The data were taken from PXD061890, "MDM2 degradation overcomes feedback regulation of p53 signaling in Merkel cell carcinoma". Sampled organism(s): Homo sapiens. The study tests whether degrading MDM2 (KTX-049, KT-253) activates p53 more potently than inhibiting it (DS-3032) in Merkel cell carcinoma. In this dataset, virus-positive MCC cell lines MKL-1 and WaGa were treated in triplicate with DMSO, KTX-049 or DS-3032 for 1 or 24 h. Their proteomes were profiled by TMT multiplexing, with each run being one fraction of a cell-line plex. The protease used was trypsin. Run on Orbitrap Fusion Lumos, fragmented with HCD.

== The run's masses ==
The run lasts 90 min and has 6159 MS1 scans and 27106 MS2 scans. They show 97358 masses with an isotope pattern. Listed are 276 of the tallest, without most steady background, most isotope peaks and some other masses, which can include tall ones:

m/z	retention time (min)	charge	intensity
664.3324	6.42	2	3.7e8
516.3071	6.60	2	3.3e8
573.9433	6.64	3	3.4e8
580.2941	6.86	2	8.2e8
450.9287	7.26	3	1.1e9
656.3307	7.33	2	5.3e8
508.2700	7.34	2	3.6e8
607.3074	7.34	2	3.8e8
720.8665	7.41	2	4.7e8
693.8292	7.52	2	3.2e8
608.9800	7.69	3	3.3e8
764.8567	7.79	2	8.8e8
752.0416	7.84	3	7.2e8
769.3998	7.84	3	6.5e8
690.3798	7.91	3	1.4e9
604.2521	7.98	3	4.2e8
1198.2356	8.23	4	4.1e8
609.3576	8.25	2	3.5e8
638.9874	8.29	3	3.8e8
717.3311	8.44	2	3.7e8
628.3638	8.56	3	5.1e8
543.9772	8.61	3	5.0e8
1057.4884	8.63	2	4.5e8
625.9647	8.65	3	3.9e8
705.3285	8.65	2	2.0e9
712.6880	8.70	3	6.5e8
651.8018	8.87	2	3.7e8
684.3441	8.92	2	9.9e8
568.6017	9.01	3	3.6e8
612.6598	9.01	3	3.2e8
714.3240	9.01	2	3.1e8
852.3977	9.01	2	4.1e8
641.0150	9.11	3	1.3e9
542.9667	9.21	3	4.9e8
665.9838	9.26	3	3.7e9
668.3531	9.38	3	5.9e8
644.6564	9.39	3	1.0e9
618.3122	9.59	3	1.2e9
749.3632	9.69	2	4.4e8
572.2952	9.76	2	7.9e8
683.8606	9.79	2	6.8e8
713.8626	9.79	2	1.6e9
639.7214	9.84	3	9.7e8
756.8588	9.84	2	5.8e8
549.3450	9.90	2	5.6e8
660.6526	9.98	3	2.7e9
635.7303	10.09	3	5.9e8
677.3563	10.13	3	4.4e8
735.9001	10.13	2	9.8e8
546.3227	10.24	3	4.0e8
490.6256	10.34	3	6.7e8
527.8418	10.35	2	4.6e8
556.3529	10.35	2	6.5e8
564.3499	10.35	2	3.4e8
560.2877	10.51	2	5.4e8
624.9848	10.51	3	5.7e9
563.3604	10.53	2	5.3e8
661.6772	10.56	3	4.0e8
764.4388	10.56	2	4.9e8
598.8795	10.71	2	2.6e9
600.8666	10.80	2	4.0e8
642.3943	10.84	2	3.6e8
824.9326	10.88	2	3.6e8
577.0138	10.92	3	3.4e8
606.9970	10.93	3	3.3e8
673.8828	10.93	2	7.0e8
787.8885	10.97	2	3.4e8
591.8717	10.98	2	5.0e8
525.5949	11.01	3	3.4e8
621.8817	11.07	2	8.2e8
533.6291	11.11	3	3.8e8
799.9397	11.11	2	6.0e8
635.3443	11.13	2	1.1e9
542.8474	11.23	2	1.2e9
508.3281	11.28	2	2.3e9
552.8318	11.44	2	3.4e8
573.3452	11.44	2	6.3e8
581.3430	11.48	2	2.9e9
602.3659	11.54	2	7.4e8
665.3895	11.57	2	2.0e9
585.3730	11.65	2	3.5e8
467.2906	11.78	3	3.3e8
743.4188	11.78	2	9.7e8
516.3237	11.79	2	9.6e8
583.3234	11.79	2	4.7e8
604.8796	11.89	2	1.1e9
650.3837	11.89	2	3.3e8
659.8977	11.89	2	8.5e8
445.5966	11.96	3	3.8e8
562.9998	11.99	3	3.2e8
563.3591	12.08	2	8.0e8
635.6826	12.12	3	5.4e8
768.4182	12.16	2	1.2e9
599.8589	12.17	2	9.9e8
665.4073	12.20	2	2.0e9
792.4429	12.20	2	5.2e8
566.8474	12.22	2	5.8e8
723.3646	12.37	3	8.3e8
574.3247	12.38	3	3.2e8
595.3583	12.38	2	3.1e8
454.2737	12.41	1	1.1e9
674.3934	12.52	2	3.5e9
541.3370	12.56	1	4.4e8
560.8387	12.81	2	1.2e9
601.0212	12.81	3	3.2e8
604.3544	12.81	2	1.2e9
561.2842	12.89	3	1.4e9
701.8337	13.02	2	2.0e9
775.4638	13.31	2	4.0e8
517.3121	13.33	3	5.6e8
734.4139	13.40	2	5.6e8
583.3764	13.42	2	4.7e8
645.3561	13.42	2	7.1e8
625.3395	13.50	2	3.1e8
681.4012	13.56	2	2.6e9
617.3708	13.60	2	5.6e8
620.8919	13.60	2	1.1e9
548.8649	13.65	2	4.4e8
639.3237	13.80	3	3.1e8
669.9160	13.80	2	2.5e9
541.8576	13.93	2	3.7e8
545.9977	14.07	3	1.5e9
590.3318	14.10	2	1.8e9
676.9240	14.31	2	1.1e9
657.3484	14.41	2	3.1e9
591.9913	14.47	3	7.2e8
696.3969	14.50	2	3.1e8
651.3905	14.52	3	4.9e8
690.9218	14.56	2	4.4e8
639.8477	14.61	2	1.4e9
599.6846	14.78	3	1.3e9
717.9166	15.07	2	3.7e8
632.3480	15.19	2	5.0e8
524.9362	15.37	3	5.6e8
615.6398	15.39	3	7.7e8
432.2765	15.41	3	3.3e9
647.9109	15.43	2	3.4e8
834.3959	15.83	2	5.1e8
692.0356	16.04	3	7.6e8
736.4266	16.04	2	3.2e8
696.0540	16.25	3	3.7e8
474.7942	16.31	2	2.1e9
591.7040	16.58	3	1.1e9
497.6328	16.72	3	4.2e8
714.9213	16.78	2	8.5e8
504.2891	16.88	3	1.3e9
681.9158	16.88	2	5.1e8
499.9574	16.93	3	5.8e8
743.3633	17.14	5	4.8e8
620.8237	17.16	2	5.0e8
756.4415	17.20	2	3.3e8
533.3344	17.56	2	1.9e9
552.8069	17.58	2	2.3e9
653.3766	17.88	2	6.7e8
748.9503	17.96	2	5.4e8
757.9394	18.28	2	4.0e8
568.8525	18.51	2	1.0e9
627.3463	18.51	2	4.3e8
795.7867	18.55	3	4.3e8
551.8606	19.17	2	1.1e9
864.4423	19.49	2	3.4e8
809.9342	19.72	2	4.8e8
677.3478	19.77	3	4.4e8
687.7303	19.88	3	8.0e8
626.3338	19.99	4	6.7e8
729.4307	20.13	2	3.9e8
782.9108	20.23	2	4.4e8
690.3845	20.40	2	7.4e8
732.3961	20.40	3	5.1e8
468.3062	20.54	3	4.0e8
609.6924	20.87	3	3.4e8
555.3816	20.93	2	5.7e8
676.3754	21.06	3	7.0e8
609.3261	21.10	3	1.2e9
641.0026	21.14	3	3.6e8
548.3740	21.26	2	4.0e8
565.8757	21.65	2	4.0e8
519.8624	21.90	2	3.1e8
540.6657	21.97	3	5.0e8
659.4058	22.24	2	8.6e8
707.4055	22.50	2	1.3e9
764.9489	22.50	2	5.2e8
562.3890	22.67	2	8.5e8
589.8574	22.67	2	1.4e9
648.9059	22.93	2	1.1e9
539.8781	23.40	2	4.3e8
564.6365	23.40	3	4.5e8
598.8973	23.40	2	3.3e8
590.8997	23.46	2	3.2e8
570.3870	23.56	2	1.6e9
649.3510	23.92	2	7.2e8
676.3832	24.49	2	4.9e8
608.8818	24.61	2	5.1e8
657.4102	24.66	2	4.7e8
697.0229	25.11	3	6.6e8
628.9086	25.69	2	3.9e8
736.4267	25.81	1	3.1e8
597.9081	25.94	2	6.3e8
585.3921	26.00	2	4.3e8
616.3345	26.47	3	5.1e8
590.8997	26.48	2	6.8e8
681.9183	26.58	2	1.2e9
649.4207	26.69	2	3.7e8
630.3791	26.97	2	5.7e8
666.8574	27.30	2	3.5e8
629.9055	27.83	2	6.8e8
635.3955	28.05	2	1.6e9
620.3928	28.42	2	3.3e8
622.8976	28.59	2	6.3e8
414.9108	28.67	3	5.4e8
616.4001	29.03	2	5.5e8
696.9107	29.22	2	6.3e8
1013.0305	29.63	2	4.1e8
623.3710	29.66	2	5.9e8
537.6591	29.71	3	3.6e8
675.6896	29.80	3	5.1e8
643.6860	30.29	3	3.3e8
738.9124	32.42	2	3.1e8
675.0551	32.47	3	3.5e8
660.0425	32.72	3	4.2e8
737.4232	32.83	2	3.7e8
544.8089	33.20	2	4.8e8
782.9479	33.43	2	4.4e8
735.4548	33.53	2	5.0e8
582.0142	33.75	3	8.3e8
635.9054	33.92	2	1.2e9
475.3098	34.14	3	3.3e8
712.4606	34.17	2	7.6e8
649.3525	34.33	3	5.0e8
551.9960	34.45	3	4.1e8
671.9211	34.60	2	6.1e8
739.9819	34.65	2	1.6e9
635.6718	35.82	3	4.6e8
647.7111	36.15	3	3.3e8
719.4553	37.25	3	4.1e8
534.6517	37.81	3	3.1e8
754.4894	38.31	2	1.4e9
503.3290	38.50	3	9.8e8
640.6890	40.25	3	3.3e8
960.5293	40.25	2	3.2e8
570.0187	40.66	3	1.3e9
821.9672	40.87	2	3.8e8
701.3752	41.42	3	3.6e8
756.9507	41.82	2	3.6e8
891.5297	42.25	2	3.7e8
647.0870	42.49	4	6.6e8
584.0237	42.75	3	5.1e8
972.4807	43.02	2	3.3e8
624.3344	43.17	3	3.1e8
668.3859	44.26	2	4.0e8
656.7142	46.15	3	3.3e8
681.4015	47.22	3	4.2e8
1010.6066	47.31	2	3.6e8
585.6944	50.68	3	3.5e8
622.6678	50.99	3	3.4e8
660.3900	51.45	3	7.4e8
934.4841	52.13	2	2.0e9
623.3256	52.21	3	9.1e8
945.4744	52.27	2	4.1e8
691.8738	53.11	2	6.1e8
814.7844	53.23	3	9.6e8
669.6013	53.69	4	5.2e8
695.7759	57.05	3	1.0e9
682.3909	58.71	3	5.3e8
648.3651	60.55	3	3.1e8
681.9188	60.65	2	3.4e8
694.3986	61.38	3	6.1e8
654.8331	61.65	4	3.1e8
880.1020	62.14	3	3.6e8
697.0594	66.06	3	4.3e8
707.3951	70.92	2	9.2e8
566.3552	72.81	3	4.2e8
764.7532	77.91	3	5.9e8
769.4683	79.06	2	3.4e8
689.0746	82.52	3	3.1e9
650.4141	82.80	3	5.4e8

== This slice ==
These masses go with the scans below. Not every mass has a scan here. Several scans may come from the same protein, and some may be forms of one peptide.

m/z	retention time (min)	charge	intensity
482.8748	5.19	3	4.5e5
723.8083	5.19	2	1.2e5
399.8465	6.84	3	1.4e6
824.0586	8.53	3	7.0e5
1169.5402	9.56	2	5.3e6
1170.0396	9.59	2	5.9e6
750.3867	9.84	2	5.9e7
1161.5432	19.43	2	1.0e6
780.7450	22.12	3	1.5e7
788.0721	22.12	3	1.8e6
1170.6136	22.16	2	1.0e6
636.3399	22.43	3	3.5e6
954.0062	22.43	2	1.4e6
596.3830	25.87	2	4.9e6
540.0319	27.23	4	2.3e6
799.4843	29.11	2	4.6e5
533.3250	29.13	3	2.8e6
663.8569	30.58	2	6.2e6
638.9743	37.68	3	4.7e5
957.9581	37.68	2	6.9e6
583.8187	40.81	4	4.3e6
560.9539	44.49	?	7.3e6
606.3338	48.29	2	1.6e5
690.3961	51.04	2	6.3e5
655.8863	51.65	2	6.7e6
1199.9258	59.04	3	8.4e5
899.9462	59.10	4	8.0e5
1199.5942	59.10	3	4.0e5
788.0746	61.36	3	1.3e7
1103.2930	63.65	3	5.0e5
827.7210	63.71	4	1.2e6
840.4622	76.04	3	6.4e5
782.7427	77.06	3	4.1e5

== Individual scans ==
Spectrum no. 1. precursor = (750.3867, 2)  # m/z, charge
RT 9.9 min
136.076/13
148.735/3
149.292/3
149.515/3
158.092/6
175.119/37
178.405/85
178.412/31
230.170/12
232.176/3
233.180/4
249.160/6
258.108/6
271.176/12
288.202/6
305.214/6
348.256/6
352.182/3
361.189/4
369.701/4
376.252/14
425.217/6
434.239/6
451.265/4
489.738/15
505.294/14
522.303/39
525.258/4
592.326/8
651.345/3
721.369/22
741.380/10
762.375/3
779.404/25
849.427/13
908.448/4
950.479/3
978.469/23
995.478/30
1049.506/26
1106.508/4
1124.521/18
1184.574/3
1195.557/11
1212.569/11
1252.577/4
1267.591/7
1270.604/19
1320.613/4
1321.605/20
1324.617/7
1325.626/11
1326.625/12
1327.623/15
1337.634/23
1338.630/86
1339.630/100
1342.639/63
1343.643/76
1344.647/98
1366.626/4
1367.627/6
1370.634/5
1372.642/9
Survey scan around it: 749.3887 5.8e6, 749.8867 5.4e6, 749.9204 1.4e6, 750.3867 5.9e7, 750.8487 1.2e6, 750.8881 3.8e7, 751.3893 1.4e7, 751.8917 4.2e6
Suggested sequence: [TMTpro]-AESEQEAYLR
Estimated probability: 99%
Protein: Diablo IAP-binding mitochondrial protein (DIABLO, Q9NR28)
Matched peaks:
imm Y: 136.08
y1-17: 158.09
y1: 175.12
y2-17: 271.18
y2: 288.20
intact tag: 305.21
a1: 348.26
b1: 376.25
y3-17: 434.24
y3: 451.27
b2: 505.29
y4: 522.30
b3: 592.33
y5: 651.35
b4: 721.37
p-18^2: 741.38
y6-17: 762.38
y6: 779.40
b5: 849.43
y7: 908.45
a6: 950.48
b6: 978.47
y8: 995.48
b7: 1049.51
y9-18: 1106.51
y9: 1124.52
a8: 1184.57
b8: 1212.57

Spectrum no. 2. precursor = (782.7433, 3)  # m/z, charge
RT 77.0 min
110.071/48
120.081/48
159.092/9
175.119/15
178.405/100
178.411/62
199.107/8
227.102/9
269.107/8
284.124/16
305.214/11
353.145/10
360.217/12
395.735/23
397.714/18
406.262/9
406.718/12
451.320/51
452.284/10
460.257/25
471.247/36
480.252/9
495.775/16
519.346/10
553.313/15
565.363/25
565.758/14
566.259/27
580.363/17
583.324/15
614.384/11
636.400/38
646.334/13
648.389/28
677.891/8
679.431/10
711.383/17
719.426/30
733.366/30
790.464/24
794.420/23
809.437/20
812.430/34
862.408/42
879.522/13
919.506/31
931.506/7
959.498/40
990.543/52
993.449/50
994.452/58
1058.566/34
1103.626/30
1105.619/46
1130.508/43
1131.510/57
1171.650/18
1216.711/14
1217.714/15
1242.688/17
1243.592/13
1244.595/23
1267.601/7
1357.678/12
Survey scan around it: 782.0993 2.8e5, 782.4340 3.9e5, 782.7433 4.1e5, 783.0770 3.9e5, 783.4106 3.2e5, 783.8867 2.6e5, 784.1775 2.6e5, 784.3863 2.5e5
Suggested sequence: [TMTpro]-TIEAAEALLHMESPTC[Carbamidomethyl]LR
Estimated probability: 99%
Protein: ETS-related transcription factor Elf-2 (ELF2, Q15723)
Matched peaks:
imm H: 110.07
y1: 175.12
intact tag: 305.21
b1: 406.26
b2: 519.35
y9^2: 565.76
y5: 646.33
b3: 648.39
b4: 719.43
y6: 733.37
b5: 790.46
y7: 862.41
b6: 919.51
b7: 990.54
y8: 993.45
y8+i: 994.45
b8: 1103.63
y9: 1130.51
y9+i: 1131.51
b9: 1216.71
b9+i: 1217.71
y10: 1243.59

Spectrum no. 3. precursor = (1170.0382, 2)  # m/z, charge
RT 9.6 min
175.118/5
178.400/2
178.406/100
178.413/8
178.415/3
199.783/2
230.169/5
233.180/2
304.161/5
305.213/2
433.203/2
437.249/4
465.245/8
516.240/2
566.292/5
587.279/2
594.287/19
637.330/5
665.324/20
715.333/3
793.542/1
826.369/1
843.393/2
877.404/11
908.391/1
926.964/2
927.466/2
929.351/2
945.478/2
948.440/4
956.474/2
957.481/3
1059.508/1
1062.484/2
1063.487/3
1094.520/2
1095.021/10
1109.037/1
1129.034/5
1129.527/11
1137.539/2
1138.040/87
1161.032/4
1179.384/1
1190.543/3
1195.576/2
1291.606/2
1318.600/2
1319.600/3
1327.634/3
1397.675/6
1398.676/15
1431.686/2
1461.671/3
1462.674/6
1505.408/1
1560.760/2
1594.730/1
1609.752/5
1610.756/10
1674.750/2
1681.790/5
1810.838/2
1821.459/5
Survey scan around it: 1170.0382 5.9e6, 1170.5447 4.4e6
Suggested sequence: [TMTpro]-C[Carbamidomethyl]EAPDANQQLQQ[Deamidated]AM[Oxidation]EER
Estimated probability: 35%
Also possible: [TMTpro]-C[Carbamidomethyl]EAPDANQQLQ[Deamidated]QAM[Oxidation]EER (prob. 30%); [TMTpro]-C[Carbamidomethyl]EAPDANQQLQQAM[Oxidation]EER isolated at M+1 (prob. 30%)
Protein: Golgin subfamily A member 2 (GOLGA2, Q08379)
Matched peaks (best match):
y1: 175.12
y2: 304.16
intact tag: 305.21
y3: 433.20
a1: 437.25
b1: 465.25
y4-64: 516.24
a2: 566.29
y5-64: 587.28
b2: 594.29
a3: 637.33
b3: 665.32
b5: 877.40
b6: 948.44
b7: 1062.48
p-18^2: 1161.03
b8: 1190.54
b9: 1318.60
b9+i: 1319.60
b10: 1431.69
y14: 1674.75

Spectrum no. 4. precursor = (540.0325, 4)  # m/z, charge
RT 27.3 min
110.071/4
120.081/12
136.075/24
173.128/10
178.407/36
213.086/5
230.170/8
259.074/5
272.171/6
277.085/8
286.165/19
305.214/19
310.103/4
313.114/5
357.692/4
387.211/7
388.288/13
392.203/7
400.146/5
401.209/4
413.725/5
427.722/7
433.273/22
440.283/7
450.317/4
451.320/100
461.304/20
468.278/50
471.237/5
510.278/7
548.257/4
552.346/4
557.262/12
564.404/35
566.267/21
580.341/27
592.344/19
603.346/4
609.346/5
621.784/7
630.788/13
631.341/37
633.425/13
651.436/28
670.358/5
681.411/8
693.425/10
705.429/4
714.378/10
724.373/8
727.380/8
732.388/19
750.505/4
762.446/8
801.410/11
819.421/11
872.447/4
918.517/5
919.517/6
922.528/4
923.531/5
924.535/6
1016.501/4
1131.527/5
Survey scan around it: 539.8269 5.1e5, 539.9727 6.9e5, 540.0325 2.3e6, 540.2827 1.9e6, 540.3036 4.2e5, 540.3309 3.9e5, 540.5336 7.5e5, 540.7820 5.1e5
Suggested sequence: none found

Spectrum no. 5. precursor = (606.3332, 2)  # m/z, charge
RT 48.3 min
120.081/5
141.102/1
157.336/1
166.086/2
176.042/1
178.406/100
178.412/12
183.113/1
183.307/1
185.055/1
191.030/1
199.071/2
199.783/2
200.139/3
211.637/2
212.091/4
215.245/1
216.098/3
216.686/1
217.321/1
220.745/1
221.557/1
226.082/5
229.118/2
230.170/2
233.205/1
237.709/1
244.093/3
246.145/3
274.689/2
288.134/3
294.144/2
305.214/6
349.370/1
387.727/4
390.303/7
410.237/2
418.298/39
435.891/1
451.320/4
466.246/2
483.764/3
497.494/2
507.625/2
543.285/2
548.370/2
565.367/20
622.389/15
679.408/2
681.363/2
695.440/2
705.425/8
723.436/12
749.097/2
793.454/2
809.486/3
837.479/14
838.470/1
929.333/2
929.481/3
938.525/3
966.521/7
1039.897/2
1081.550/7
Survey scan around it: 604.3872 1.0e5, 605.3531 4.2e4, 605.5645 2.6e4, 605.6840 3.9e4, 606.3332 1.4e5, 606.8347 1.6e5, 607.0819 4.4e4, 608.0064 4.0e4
Suggested sequence: [TMTpro]-IFGTNENL
Estimated probability: 98%
Protein: Small integral membrane protein 27 (SMIM27, A0A1B0GUW7)
Matched peaks:
imm F: 120.08
y2-17: 229.12
y2: 246.15
intact tag: 305.21
a1: 390.30
b1: 418.30
b2: 565.37
b3: 622.39
a4: 695.44
b4-18: 705.43
b4: 723.44
a5: 809.49
b5: 837.48
a6: 938.53
b6: 966.52

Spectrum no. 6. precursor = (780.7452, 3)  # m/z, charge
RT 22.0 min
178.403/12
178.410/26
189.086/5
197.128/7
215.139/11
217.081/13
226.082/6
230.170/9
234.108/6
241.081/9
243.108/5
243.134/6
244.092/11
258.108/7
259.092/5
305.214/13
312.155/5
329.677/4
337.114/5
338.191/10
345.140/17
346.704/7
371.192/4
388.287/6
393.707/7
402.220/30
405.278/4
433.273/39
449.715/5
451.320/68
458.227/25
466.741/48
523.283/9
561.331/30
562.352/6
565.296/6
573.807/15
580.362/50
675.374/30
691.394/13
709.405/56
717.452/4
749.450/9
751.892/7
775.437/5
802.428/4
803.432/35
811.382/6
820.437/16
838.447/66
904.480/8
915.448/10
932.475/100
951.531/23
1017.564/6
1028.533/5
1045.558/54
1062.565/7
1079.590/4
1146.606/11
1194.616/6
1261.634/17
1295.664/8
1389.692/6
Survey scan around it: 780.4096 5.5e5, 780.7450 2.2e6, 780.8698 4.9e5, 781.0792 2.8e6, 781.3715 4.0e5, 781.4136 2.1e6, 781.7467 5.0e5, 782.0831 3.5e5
Suggested sequence: [TMTpro]-QQNQEITDQLEEEK[TMTpro]
Estimated probability: 99%
Protein: Golgin subfamily A member 2 (GOLGA2, Q08379)
Matched peaks:
internal TD-28: 189.09
internal IT-18: 197.13
internal IT: 215.14
internal TD: 217.08
internal EE-18: 241.08
internal QN: 243.11
internal EI: 243.13
internal DQ: 244.09
internal QE: 258.11
internal EE: 259.09
intact tag: 305.21
internal TDQ: 345.14
internal QEI: 371.19
a1: 405.28
b1: 433.27
y1: 451.32
internal ITDQ: 458.23
b2: 561.33
y2-18: 562.35
y2: 580.36
b3: 675.37
y3-18: 691.39
y3: 709.41
a4: 775.44
b4: 803.43
y4-18: 820.44
y4: 838.45
a5: 904.48
b5-17: 915.45
b5: 932.48
y5: 951.53
a6: 1017.56
b6-17: 1028.53
b6: 1045.56
y6-17: 1062.57
y6: 1079.59
b7: 1146.61
y7: 1194.62
b8: 1261.63
y8: 1295.66
b9: 1389.69

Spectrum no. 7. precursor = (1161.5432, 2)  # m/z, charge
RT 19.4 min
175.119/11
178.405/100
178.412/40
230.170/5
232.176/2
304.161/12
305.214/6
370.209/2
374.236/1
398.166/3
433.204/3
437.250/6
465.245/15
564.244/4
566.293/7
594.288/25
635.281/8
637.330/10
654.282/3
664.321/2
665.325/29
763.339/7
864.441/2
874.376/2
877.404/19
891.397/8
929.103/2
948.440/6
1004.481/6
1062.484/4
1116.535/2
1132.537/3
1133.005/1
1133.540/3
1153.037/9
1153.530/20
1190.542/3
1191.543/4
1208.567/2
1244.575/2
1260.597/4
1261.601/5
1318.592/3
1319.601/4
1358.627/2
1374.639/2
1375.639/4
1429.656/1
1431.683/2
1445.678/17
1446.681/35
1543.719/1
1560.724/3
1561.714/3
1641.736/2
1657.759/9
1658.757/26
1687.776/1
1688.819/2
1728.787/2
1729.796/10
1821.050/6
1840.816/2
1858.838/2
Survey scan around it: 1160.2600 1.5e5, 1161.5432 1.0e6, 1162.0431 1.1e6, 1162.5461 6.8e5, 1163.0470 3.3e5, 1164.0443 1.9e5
Suggested sequence: [TMTpro]-C[Carbamidomethyl]EAPDANQQLQQAMEER
Estimated probability: 99%
Protein: Golgin subfamily A member 2 (GOLGA2, Q08379)
Matched peaks:
y1: 175.12
y2: 304.16
intact tag: 305.21
internal QQL: 370.21
internal PDAN: 398.17
y3: 433.20
a1: 437.25
b1: 465.25
y4: 564.24
a2: 566.29
b2: 594.29
y5: 635.28
a3: 637.33
internal PDANQQ: 654.28
b3: 665.33
y6: 763.34
y7-17: 874.38
b5: 877.40
y7: 891.40
b6: 948.44
y8: 1004.48
b7: 1062.48
y9: 1132.54
y9+i: 1133.54
p-17^2: 1153.04
p-17^2+i: 1153.53
b8: 1190.54
b8+i: 1191.54
y10: 1260.60
y10+i: 1261.60
b9: 1318.59
b9+i: 1319.60
y11: 1374.64
b10: 1431.68
y12: 1445.68
y14: 1657.76
y15: 1728.79
y16-17: 1840.82

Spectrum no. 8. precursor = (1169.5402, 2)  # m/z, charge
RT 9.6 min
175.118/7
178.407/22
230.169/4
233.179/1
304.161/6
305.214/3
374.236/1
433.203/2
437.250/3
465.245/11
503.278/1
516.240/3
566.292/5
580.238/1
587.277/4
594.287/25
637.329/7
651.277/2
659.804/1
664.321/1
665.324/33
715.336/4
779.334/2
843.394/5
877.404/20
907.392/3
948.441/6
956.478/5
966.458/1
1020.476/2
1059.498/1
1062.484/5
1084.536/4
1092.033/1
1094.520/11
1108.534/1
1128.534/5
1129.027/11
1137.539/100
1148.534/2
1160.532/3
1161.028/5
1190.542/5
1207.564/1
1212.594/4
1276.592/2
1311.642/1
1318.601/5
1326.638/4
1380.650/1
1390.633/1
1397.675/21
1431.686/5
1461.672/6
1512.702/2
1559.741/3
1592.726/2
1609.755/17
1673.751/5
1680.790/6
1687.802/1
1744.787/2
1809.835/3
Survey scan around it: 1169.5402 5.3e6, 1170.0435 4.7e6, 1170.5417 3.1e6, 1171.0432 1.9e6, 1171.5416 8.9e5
Against scan 7, the neutral mass is about 15.99 Da heavier. The peaks in common include that scan's b6, b7, b8, b9, b10, y1, y2 and y3. Moved by the same mass: scan 7's y4 to 580.24, y5 to 651.28, y6 to 779.33, y7 to 907.39, y8 to 1020.48.
Suggested sequence: [TMTpro]-C[Carbamidomethyl]EAPDANQQLQQAM[Oxidation]EER
Estimated probability: 99%
Protein: Golgin subfamily A member 2 (GOLGA2, Q08379)
Matched peaks:
y1: 175.12
y2: 304.16
intact tag: 305.21
y3: 433.20
a1: 437.25
b1: 465.25
y4-64: 516.24
a2: 566.29
y4: 580.24
y5-64: 587.28
b2: 594.29
a3: 637.33
y5: 651.28
b3: 665.32
y6-64: 715.34
y6: 779.33
y7-64: 843.39
b5: 877.40
y7: 907.39
b6: 948.44
y8-64: 956.48
y8: 1020.48
b7: 1062.48
y9-64: 1084.54
p-64^2: 1137.54
y9: 1148.53
p-18^2: 1160.53
p-17^2: 1161.03
b8: 1190.54
y10-64: 1212.59
y10: 1276.59
b9: 1318.60
y11-64: 1326.64
y11: 1390.63
y12-64: 1397.68
b10: 1431.69
y12: 1461.67
y13-64: 1512.70
b11: 1559.74
y14-64: 1609.76
y14: 1673.75
y15-64: 1680.79
b12: 1687.80
y15: 1744.79
y16-64: 1809.84

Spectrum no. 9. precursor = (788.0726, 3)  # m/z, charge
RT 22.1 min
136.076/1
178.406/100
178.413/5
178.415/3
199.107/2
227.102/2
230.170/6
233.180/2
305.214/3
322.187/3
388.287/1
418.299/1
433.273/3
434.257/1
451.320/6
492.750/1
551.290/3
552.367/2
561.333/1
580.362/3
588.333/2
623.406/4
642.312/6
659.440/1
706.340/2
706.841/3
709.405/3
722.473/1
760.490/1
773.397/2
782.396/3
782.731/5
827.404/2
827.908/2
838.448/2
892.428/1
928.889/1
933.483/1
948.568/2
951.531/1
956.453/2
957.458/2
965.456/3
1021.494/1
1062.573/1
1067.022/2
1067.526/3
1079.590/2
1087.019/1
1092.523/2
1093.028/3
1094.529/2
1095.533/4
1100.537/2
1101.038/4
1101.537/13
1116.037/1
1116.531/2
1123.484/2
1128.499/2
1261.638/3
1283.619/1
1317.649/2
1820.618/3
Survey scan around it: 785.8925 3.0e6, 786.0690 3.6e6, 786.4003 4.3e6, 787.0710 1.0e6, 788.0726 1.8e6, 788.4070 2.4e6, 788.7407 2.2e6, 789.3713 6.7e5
Suggested sequence: [TMTpro]-QQNQEITDQLEEEK[TMTpro] and a sodium ion in place of a proton (+21.982 Da), position not fixed by the fragments
Estimated probability: 40%
Also possible: anything else (prob. 60%)
Protein: Golgin subfamily A member 2 (GOLGA2, Q08379), if the peptide is right
Matched peaks:
intact tag: 305.21
b1: 433.27
y1: 451.32
b2: 561.33
y2: 580.36
y3: 709.41
p-17^3: 782.40
p-17^3+i: 782.73
y4: 838.45
y12-18^2: 892.43
y5: 951.53
y6-17: 1062.57
y6: 1079.59
b8: 1283.62
y8: 1317.65

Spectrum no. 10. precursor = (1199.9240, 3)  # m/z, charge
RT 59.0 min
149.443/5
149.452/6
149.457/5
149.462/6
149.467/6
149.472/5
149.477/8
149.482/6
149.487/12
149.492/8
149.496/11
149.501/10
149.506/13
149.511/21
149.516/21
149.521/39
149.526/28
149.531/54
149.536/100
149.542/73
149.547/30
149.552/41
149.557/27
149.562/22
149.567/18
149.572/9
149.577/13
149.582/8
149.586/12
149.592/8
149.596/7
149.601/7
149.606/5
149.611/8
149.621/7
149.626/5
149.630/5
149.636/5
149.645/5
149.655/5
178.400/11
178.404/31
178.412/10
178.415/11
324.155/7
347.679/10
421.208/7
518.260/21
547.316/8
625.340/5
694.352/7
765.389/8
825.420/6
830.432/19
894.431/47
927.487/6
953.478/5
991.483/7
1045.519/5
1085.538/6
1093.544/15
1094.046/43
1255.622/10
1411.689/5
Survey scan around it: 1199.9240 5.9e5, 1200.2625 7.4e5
Suggested sequence: [TMTpro]-NQM[Oxidation]AEPPPPEPPAGPSEVEQQLQAEAEHLR isolated at M+1
Estimated probability: 45%
Also possible: [TMTpro]-NQM[Oxidation]AEPPPPEPPAGPSEVEQ[Deamidated]QLQAEAEHLR (prob. 20%); [TMTpro]-NQM[Oxidation]AEPPPPEPPAGPSEVEQQ[Deamidated]LQAEAEHLR (prob. 20%); anything else (prob. 15%)
Protein: Golgin subfamily A member 2 (GOLGA2, Q08379)
Matched peaks (best match):
b2: 547.32
y5: 625.34
b3: 694.35
b4: 765.39
y7: 825.42
b5-64: 830.43
b5: 894.43
b6-64: 927.49
y8: 953.48
b6: 991.48
y20^2: 1093.54
y20^2+i: 1094.05
b10: 1411.69

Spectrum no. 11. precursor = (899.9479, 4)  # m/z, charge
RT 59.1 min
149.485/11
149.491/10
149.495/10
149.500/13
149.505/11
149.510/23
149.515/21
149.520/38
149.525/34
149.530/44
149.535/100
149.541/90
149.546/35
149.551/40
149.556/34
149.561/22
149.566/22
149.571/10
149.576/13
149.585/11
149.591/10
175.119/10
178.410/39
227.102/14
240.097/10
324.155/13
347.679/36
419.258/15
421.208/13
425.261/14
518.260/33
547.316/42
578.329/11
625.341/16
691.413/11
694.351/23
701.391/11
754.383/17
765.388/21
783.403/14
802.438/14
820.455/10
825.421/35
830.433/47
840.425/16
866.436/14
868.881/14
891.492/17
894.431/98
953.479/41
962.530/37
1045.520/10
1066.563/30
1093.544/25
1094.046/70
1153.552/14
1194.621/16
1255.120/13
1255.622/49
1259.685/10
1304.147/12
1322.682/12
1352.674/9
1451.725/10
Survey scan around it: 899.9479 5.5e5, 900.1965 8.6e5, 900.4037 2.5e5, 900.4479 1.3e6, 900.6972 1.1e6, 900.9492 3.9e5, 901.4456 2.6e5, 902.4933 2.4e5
Suggested sequence: [TMTpro]-NQM[Oxidation]AEPPPPEPPAGPSEVEQQLQAEAEHLR
Estimated probability: 99%
Protein: Golgin subfamily A member 2 (GOLGA2, Q08379)
Matched peaks:
y1: 175.12
internal EPP: 324.16
b1: 419.26
internal EPPP: 421.21
y3: 425.26
internal PPPPE: 518.26
b2: 547.32
y5: 625.34
b3: 694.35
b4-64: 701.39
y6: 754.38
b4: 765.39
y7: 825.42
b5-64: 830.43
y14^2: 840.43
a5: 866.44
b5: 894.43
y8: 953.48
y9: 1066.56
y20^2: 1093.54
y10: 1194.62
y23^2: 1255.12
y11: 1322.68
y12: 1451.73

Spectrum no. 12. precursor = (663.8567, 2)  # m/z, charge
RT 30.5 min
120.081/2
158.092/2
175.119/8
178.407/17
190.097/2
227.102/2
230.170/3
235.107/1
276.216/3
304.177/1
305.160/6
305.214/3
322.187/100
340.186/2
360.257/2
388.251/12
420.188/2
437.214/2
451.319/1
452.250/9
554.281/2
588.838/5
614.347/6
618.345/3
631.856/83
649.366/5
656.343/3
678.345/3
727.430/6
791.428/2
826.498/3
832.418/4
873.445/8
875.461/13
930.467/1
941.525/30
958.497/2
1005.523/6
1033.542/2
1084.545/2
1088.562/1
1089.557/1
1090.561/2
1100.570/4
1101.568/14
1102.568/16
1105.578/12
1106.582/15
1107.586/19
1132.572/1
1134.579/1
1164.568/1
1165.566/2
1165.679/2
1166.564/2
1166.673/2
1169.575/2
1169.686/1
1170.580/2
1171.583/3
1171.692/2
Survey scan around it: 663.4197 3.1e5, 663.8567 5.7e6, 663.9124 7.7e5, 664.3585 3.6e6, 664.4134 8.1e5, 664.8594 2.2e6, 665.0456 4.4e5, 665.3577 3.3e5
Suggested sequence: [TMTpro]-M[Oxidation]PELVDFR
Estimated probability: 99%
Protein: Long-chain-fatty-acid--CoA ligase 1 (ACSL1, P33121)
Matched peaks:
imm F: 120.08
y1-17: 158.09
y1: 175.12
y2-18: 304.18
y2-17: 305.16
intact tag: 305.21
y2: 322.19
internal PEL: 340.19
y3-17: 420.19
y3: 437.21
b1: 452.25
internal PELVD: 554.28
b3-64: 614.35
p-64^2: 631.86
y5: 649.37
b3: 678.35
b4-64: 727.43
b4: 791.43
b5-64: 826.50
y7: 875.46
b6-64: 941.53
b6: 1005.52
b7-18: 1134.58

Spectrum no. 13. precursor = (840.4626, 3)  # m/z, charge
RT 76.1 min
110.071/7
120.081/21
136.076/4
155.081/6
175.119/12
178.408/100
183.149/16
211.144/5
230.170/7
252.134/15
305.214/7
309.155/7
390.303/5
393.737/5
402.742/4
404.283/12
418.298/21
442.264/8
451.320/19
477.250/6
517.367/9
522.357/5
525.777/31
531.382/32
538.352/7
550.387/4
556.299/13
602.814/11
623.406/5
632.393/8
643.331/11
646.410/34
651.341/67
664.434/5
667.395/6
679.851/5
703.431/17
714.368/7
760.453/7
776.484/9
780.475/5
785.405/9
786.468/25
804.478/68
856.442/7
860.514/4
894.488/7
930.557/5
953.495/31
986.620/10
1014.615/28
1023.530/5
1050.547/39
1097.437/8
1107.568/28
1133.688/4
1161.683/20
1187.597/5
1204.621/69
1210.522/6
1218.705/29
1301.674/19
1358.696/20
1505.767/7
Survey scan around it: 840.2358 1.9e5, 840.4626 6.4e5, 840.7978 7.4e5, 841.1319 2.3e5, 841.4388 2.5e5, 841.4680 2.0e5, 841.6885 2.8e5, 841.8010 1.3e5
Suggested sequence: [TMTpro]-LLN[Deamidated]GTPLFGPPGPPAAASPFHR
Estimated probability: 99%
Protein: Inter-alpha-trypsin inhibitor heavy chain H4 (ITIH4, Q3T052, Bos taurus), a common contaminant
Matched peaks:
imm H: 110.07
imm F: 120.08
internal GP: 155.08
y1: 175.12
internal PL-28: 183.15
internal PL: 211.14
internal GPP: 252.13
intact tag: 305.21
internal GPPG: 309.16
a1: 390.30
b1: 418.30
y9^2: 477.25
y10^2: 525.78
b2: 531.38
y4: 556.30
y12^2: 602.81
y5: 643.33
b3: 646.41
y13^2: 651.34
y14^2: 679.85
b4: 703.43
y6: 714.37
a5: 776.48
y7: 785.41
b5-18: 786.47
b5: 804.48
y8: 856.44
y9: 953.50
a7: 986.62
b7: 1014.62
y10: 1050.55
y11: 1107.57
a8: 1133.69
b8: 1161.68
y12-17: 1187.60
y12: 1204.62
b9: 1218.71
y13: 1301.67
y14: 1358.70
y15: 1505.77

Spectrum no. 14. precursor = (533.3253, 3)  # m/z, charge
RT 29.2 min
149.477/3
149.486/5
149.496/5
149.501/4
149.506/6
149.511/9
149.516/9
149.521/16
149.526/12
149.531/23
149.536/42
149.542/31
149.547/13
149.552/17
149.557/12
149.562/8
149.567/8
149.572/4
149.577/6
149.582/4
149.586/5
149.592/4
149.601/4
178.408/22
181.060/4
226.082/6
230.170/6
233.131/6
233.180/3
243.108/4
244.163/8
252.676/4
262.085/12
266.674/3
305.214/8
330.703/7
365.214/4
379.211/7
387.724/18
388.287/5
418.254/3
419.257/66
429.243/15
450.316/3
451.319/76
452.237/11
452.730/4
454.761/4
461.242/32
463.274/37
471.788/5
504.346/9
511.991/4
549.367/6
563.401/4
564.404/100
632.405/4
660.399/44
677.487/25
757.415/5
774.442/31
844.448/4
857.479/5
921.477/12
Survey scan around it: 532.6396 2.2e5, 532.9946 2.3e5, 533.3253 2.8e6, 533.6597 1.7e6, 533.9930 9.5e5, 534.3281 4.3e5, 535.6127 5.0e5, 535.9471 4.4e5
Suggested sequence: [TMTpro]-NIQNM[Oxidation]ILK[TMTpro]
Estimated probability: 99%
Protein: Nuclear prelamin A recognition factor (NARF, Q9UHQ1)
Matched peaks:
internal QN: 243.11
internal NM[Oxidation]: 262.09
intact tag: 305.21
b1: 419.26
y1: 451.32
a2: 504.35
p-64^3: 511.99
y2: 564.40
a3: 632.41
b3: 660.40
y3: 677.49
b4-17: 757.42
b4: 774.44
b5-64: 857.48
b5: 921.48

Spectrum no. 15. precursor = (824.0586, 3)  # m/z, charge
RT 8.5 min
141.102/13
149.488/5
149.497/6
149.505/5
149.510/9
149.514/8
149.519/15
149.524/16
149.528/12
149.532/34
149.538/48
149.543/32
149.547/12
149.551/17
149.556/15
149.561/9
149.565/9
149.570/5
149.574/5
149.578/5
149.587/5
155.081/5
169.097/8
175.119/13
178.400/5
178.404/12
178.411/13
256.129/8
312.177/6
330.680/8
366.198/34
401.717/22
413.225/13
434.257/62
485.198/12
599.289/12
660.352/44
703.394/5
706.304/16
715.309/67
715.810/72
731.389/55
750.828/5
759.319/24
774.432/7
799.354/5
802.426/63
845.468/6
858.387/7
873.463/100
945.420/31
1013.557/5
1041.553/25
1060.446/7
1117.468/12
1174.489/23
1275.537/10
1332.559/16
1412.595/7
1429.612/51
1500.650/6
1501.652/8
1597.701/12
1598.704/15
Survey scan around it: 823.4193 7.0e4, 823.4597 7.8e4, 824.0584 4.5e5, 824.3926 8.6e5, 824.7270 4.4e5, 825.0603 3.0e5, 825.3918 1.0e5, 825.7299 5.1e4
Suggested sequence: [TMTpro]-EPEAAAPAPGTGGDSVC[Carbamidomethyl]GETHR
Estimated probability: 99%
Protein: Golgin subfamily A member 2 (GOLGA2, Q08379)
Matched peaks:
internal AP-28: 141.10
internal PG: 155.08
internal AP: 169.10
y1: 175.12
internal PGT: 256.13
y2: 312.18
y3: 413.23
b1: 434.26
internal PGTGGD: 485.20
y5: 599.29
b3: 660.35
a4: 703.39
y14-18^2: 706.30
y14^2: 715.31
y14^2+i: 715.81
b4: 731.39
y15^2: 750.83
y6: 759.32
a5: 774.43
y16^2: 799.35
b5: 802.43
a6: 845.47
y7: 858.39
b6: 873.46
y8: 945.42
a8: 1013.56
b8: 1041.55
y9: 1060.45
y10: 1117.47
y11: 1174.49
y12: 1275.54
y13: 1332.56
y14-17: 1412.60
y14: 1429.61
y15: 1500.65
y15+i: 1501.65
y16: 1597.70
y16+i: 1598.70

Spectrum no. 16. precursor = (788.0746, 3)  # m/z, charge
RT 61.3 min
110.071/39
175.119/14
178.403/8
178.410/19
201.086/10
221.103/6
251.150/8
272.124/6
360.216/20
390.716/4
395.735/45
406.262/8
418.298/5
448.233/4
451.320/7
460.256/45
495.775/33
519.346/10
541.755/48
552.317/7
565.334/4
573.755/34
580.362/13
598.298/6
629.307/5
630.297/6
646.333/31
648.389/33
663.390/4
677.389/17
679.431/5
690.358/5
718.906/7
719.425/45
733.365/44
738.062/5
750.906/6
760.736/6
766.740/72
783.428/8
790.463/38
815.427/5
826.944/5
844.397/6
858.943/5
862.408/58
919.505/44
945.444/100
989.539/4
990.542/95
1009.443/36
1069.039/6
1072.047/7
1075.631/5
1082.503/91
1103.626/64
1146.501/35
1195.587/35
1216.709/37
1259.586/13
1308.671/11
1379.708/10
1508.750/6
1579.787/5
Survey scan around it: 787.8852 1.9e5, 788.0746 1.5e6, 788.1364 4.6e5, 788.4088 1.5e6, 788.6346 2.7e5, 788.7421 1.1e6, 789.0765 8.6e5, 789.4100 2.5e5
Against scan 2, the neutral mass is about 15.99 Da heavier. The peaks in common include scan 2's b6, b7, b8, b9, y1, y5, y6 and y7. Moved by the same mass, divided by the ion's charge: scan 2's y8 to 1009.44, y9 to 1146.50, y9^2 to 573.76, y10 to 1259.59.
Suggested sequence: [TMTpro]-TIEAAEALLHM[Oxidation]ESPTC[Carbamidomethyl]LR
Estimated probability: 99%
Protein: ETS-related transcription factor Elf-2 (ELF2, Q15723)
Matched peaks:
imm H: 110.07
y1: 175.12
internal EA: 201.09
internal LH: 251.15
internal EAA: 272.12
b1: 406.26
y3: 448.23
b2: 519.35
y9-64^2: 541.76
y9^2: 573.76
y10-64^2: 598.30
y5-17: 629.31
y10^2: 630.30
y5: 646.33
b3: 648.39
b10^2: 677.39
b4: 719.43
y6: 733.37
b11^2: 750.91
p-64^3: 766.74
b5: 790.46
b12^2: 815.43
y7-18: 844.40
b13^2: 858.94
y7: 862.41
b6: 919.51
y8-64: 945.44
b7: 990.54
y8: 1009.44
a8: 1075.63
y9-64: 1082.50
b8: 1103.63
y9: 1146.50
y10-64: 1195.59
b9: 1216.71
y10: 1259.59
y11-64: 1308.67
y12-64: 1379.71
y13-64: 1508.75
y14-64: 1579.79

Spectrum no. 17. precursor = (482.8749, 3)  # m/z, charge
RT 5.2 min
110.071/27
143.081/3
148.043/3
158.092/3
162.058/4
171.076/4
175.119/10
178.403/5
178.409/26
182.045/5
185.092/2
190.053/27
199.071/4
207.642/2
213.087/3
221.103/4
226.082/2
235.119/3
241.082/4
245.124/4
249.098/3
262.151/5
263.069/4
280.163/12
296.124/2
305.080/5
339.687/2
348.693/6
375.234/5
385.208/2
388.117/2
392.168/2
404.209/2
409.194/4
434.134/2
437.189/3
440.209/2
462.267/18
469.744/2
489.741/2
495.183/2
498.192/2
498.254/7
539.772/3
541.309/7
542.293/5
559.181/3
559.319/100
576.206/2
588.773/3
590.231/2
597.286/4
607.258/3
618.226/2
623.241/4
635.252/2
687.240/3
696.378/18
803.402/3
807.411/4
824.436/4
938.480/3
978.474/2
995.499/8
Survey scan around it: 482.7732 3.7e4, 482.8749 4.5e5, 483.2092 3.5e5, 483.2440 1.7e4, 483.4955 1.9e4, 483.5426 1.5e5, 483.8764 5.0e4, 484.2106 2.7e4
Suggested sequence: [Acetyl]-M[Oxidation]DM[Oxidation]GNQHPSISR
Estimated probability: 99%
Protein: BAG family molecular chaperone regulator 5 (BAG5, Q9UL15)
Matched peaks:
imm H: 110.07
y1-17: 158.09
a1: 162.06
y1: 175.12
internal PS: 185.09
b1: 190.05
internal HP: 235.12
b2-64: 241.08
y2-17: 245.12
y2: 262.15
internal DM[Oxidation]: 263.07
y5^2: 280.16
b2: 305.08
y6-18^2: 339.69
y6^2: 348.69
y3: 375.23
internal PSIS: 385.21
b3-64: 388.12
y7-17^2: 404.21
internal DM[Oxidation]GN: 434.13
internal GNQH: 437.19
y4: 462.27
y8^2: 469.74
y9-17^2: 489.74
y9^2: 498.25
y5-18: 541.31
y5-17: 542.29
b5-64: 559.18
y5: 559.32
b6-64: 687.24
y6: 696.38
y7-17: 807.41
y7: 824.44
y8: 938.48
y9-17: 978.47
y9: 995.50

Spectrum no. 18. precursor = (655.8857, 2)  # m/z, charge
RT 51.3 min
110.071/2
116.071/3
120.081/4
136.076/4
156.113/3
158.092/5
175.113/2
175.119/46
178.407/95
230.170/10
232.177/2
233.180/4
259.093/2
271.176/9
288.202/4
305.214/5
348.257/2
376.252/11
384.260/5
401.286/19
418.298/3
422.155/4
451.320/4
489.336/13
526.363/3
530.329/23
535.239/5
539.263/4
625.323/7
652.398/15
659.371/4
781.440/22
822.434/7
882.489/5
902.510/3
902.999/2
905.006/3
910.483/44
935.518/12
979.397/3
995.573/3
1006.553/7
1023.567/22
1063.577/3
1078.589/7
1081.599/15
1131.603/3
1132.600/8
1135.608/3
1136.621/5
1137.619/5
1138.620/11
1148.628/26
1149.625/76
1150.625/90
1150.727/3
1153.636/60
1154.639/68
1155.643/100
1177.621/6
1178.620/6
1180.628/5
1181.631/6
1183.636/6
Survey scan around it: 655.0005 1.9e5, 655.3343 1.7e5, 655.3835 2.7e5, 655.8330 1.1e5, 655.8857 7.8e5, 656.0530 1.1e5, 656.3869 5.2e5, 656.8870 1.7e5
Suggested sequence: [TMTpro]-ALYEELLR
Estimated probability: 99%
Protein: BEN domain-containing protein 5 (BEND5, Q7L4P6)
Matched peaks:
imm Y: 136.08
y1-17: 158.09
y1: 175.12
y2-17: 271.18
y2: 288.20
intact tag: 305.21
a1: 348.26
b1: 376.25
y3-17: 384.26
y3: 401.29
internal YEE: 422.16
b2: 489.34
y4: 530.33
internal LYEE: 535.24
b3: 652.40
y5: 659.37
b4: 781.44
y6: 822.43
a5: 882.49
b5: 910.48
y7: 935.52
a6: 995.57
b6: 1023.57

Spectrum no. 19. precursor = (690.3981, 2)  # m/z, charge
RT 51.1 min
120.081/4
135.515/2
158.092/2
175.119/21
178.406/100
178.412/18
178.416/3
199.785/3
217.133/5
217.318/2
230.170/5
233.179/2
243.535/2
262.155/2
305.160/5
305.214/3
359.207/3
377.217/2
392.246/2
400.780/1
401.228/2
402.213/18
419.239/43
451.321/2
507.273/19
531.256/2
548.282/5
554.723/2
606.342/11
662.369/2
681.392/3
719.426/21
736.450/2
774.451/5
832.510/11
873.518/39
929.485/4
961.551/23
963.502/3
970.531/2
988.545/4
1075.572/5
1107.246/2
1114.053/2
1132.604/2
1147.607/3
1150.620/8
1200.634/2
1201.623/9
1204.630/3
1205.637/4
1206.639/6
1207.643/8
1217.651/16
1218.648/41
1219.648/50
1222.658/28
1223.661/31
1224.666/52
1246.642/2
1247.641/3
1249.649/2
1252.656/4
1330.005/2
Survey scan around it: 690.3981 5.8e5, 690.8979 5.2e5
Suggested sequence: [TMTpro]-SDVLLEPFR
Estimated probability: 99%
Protein: Alpha-methylacyl-CoA racemase (AMACR, Q9UHK6)
Matched peaks:
imm F: 120.08
y1-17: 158.09
y1: 175.12
y2-17: 305.16
intact tag: 305.21
b1: 392.25
y3-18: 401.23
y3-17: 402.21
y3: 419.24
b2: 507.27
y4-17: 531.26
y4: 548.28
b3: 606.34
p-18^2: 681.39
b4: 719.43
y6: 774.45
b5: 832.51
y7: 873.52
b6: 961.55
y8-18: 970.53
y8: 988.55

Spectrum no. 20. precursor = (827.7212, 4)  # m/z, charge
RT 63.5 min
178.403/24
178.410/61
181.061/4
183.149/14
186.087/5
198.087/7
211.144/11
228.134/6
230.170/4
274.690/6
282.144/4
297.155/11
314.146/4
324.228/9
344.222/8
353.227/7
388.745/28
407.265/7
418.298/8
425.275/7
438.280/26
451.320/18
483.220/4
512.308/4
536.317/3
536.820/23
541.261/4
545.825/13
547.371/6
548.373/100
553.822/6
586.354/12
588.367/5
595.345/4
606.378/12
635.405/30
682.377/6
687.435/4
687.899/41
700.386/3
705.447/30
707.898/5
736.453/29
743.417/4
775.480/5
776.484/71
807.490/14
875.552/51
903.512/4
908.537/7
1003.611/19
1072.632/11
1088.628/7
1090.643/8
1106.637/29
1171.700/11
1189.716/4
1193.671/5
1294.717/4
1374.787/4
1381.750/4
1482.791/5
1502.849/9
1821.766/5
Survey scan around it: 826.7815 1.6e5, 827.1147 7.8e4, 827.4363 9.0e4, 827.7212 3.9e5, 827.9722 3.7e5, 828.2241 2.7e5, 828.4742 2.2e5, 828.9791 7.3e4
Suggested sequence: [TMTpro]-ISTVAVQSVNAGAPLITSTSPTTATSPK[TMTpro]
Estimated probability: 99%
Protein: ETS-related transcription factor Elf-2 (ELF2, Q15723)
Matched peaks:
internal PL-28: 183.15
internal NA: 186.09
internal PL: 211.14
internal VQ: 228.13
y2^2: 274.69
internal AGAP: 297.16
internal NAGA: 314.15
internal PLI: 324.23
b1: 418.30
internal PLIT: 425.28
y1: 451.32
internal PLITS: 512.31
y2: 548.37
y8^2: 553.82
b3-18: 588.37
b3: 606.38
y3: 635.41
y11-18^2: 682.38
b4-18: 687.44
b4: 705.45
y4: 736.45
b5: 776.48
y5: 807.49
b6: 875.55
y15^2: 903.51
y6: 908.54
b7: 1003.61
b8-18: 1072.63
y8-18: 1088.63
b8: 1090.64
y8: 1106.64
b9-18: 1171.70
b9: 1189.72
y9: 1193.67
y10: 1294.72
b11: 1374.79
y11: 1381.75
y12: 1482.79
b13: 1502.85

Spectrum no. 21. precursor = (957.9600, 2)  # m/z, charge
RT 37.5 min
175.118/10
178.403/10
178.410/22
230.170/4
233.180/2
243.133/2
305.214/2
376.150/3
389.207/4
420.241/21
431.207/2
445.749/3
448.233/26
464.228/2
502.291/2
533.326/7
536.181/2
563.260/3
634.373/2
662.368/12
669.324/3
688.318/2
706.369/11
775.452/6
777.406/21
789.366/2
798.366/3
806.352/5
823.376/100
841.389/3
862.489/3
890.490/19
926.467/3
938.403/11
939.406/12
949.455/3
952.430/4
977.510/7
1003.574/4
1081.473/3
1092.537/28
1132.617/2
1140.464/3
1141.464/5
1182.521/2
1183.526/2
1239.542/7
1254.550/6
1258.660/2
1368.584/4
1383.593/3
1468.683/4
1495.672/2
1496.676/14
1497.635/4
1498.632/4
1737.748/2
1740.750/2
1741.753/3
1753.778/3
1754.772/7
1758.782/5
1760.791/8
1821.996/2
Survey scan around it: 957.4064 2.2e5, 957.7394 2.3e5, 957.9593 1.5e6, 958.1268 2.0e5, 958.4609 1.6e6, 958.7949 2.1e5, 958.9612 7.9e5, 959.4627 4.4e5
Suggested sequence: [TMTpro]-DIELSDDPYDC[Carbamidomethyl]IR
Estimated probability: 99%
Protein: Exosome complex component RRP42 (EXOSC7, Q15024)
Matched peaks:
y1: 175.12
internal IE: 243.13
intact tag: 305.21
internal DPY: 376.15
b1: 420.24
y3-17: 431.21
y3: 448.23
b2: 533.33
internal PYDC[Carbamidomethyl]: 536.18
y4: 563.26
a3: 634.37
b3: 662.37
b4: 775.45
y6-17: 806.35
y6: 823.38
b5: 862.49
y7: 938.40
y7+i: 939.41
b6: 977.51
b7: 1092.54
y9: 1140.46
y12: 1495.67

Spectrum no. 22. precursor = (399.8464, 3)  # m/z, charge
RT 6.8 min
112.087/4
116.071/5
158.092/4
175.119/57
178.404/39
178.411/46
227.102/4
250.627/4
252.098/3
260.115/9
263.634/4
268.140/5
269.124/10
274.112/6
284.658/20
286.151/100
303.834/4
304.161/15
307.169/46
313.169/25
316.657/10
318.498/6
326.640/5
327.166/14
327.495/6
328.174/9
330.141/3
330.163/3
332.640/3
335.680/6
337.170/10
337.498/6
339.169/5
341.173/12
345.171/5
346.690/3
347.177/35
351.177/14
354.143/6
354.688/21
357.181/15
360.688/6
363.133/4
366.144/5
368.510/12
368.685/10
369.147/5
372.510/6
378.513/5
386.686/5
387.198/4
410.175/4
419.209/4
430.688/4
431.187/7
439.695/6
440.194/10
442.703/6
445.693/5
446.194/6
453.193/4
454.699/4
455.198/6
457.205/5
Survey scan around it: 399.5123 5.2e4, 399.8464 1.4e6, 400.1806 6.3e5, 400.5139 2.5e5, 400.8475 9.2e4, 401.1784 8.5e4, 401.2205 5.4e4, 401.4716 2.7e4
Suggested sequence: unidentified

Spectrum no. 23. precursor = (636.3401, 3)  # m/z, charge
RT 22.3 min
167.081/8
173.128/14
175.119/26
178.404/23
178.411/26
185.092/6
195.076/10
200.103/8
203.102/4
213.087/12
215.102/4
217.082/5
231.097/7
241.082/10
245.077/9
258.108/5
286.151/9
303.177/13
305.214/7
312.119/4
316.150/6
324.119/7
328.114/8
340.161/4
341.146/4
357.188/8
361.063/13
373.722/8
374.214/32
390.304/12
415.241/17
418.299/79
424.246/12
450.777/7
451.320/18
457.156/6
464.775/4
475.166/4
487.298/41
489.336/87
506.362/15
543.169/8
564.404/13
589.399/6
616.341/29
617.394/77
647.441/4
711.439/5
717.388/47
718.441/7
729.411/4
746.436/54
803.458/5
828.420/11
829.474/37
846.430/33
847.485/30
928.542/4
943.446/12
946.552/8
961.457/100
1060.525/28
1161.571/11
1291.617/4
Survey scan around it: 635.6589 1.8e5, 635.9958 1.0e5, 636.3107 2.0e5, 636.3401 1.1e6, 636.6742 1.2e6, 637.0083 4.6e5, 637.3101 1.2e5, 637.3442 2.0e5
Suggested sequence: [TMTpro]-IAQETVDETEIAQR
Estimated probability: 99%
Protein: BEN domain-containing protein 5 (BEND5, Q7L4P6)
Matched peaks:
y1: 175.12
internal AQ: 200.10
internal ET-28: 203.10
internal ET-18: 213.09
internal VD: 215.10
internal DE-28: 217.08
internal ET: 231.10
internal DE: 245.08
internal QE: 258.11
y2-17: 286.15
y2: 303.18
intact tag: 305.21
internal TVD: 316.15
y3-17: 357.19
y3: 374.21
a1: 390.30
b1: 418.30
internal DETE: 475.17
y4: 487.30
b2: 489.34
a3: 589.40
y5: 616.34
b3: 617.39
y6: 717.39
a4: 718.44
b4-17: 729.41
b4: 746.44
y7-18: 828.42
b5-18: 829.47
y7: 846.43
b5: 847.49
b6-18: 928.54
y8-18: 943.45
b6: 946.55
y8: 961.46
y9: 1060.53
y10: 1161.57

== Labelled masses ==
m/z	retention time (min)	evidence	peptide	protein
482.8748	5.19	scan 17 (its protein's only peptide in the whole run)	[Acetyl]-M[Oxidation]DM[Oxidation]GNQHPSISR	BAG5 (rests on one peptide)
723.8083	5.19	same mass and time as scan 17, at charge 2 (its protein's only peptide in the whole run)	[Acetyl]-M[Oxidation]DM[Oxidation]GNQHPSISR	BAG5 (rests on one peptide)
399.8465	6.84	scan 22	unassigned	-
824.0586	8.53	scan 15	[TMTpro]-EPEAAAPAPGTGGDSVC[Carbamidomethyl]GETHR	GOLGA2
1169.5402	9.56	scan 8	[TMTpro]-C[Carbamidomethyl]EAPDANQQLQQAM[Oxidation]EER	GOLGA2
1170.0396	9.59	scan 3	[TMTpro]-C[Carbamidomethyl]EAPDANQQLQQ[Deamidated]AM[Oxidation]EER (modification uncertain)	GOLGA2
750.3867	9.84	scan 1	[TMTpro]-AESEQEAYLR	DIABLO
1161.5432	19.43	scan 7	[TMTpro]-C[Carbamidomethyl]EAPDANQQLQQAMEER	GOLGA2
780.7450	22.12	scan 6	[TMTpro]-QQNQEITDQLEEEK[TMTpro]	GOLGA2
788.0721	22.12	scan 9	[TMTpro]-QQNQEITDQLEEEK[TMTpro] plus a sodium ion in place of a proton (+21.982 Da), site not determined (only a guess)	GOLGA2, if the peptide is right
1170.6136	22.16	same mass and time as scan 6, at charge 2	[TMTpro]-QQNQEITDQLEEEK[TMTpro]	GOLGA2
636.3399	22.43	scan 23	[TMTpro]-IAQETVDETEIAQR	BEND5
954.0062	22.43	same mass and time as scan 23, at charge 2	[TMTpro]-IAQETVDETEIAQR	BEND5
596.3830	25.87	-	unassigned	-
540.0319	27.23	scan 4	unassigned	-
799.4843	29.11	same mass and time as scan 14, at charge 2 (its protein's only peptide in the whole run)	[TMTpro]-NIQNM[Oxidation]ILK[TMTpro]	NARF (rests on one peptide)
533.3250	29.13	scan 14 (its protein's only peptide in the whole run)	[TMTpro]-NIQNM[Oxidation]ILK[TMTpro]	NARF (rests on one peptide)
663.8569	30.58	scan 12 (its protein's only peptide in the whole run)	[TMTpro]-M[Oxidation]PELVDFR	ACSL1 (rests on one peptide)
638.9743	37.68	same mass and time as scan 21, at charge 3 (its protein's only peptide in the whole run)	[TMTpro]-DIELSDDPYDC[Carbamidomethyl]IR	EXOSC7 (rests on one peptide)
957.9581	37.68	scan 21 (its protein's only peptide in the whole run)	[TMTpro]-DIELSDDPYDC[Carbamidomethyl]IR	EXOSC7 (rests on one peptide)
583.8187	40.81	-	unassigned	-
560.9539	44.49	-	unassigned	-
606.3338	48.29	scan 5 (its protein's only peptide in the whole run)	[TMTpro]-IFGTNENL	SMIM27 (rests on one peptide)
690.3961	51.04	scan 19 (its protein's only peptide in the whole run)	[TMTpro]-SDVLLEPFR	AMACR (rests on one peptide)
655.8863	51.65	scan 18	[TMTpro]-ALYEELLR	BEND5
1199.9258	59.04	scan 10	[TMTpro]-NQM[Oxidation]AEPPPPEPPAGPSEVEQQLQAEAEHLR isolated at M+1 (modification uncertain)	GOLGA2
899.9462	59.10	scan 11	[TMTpro]-NQM[Oxidation]AEPPPPEPPAGPSEVEQQLQAEAEHLR	GOLGA2
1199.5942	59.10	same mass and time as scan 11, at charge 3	[TMTpro]-NQM[Oxidation]AEPPPPEPPAGPSEVEQQLQAEAEHLR	GOLGA2
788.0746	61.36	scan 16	[TMTpro]-TIEAAEALLHM[Oxidation]ESPTC[Carbamidomethyl]LR	ELF2
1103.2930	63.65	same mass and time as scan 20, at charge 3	[TMTpro]-ISTVAVQSVNAGAPLITSTSPTTATSPK[TMTpro]	ELF2
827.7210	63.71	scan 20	[TMTpro]-ISTVAVQSVNAGAPLITSTSPTTATSPK[TMTpro]	ELF2
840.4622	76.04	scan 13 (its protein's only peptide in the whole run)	[TMTpro]-LLN[Deamidated]GTPLFGPPGPPAAASPFHR	ITIH4 of Bos taurus, a contaminant (rests on one peptide)
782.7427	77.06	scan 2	[TMTpro]-TIEAAEALLHMESPTC[Carbamidomethyl]LR	ELF2

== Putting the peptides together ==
- Scans 2, 16 and 20: 2 peptides of ETS-related transcription factor Elf-2 (ELF2, Q15723). These scans cover residues 95-112 and 405-432 of its 593 residues.
- Scans 3, 6, 7, 8, 10, 11 and 15: 4 peptides of Golgin subfamily A member 2 (GOLGA2, Q08379). These scans cover residues 189-202, 356-372, 444-473 and 778-799 of its 1002 residues. Scan 9 may belong here too.
- Scans 18 and 23: 2 peptides of BEN domain-containing protein 5 (BEND5, Q7L4P6). These scans cover residues 181-188 and 376-389 of its 421 residues.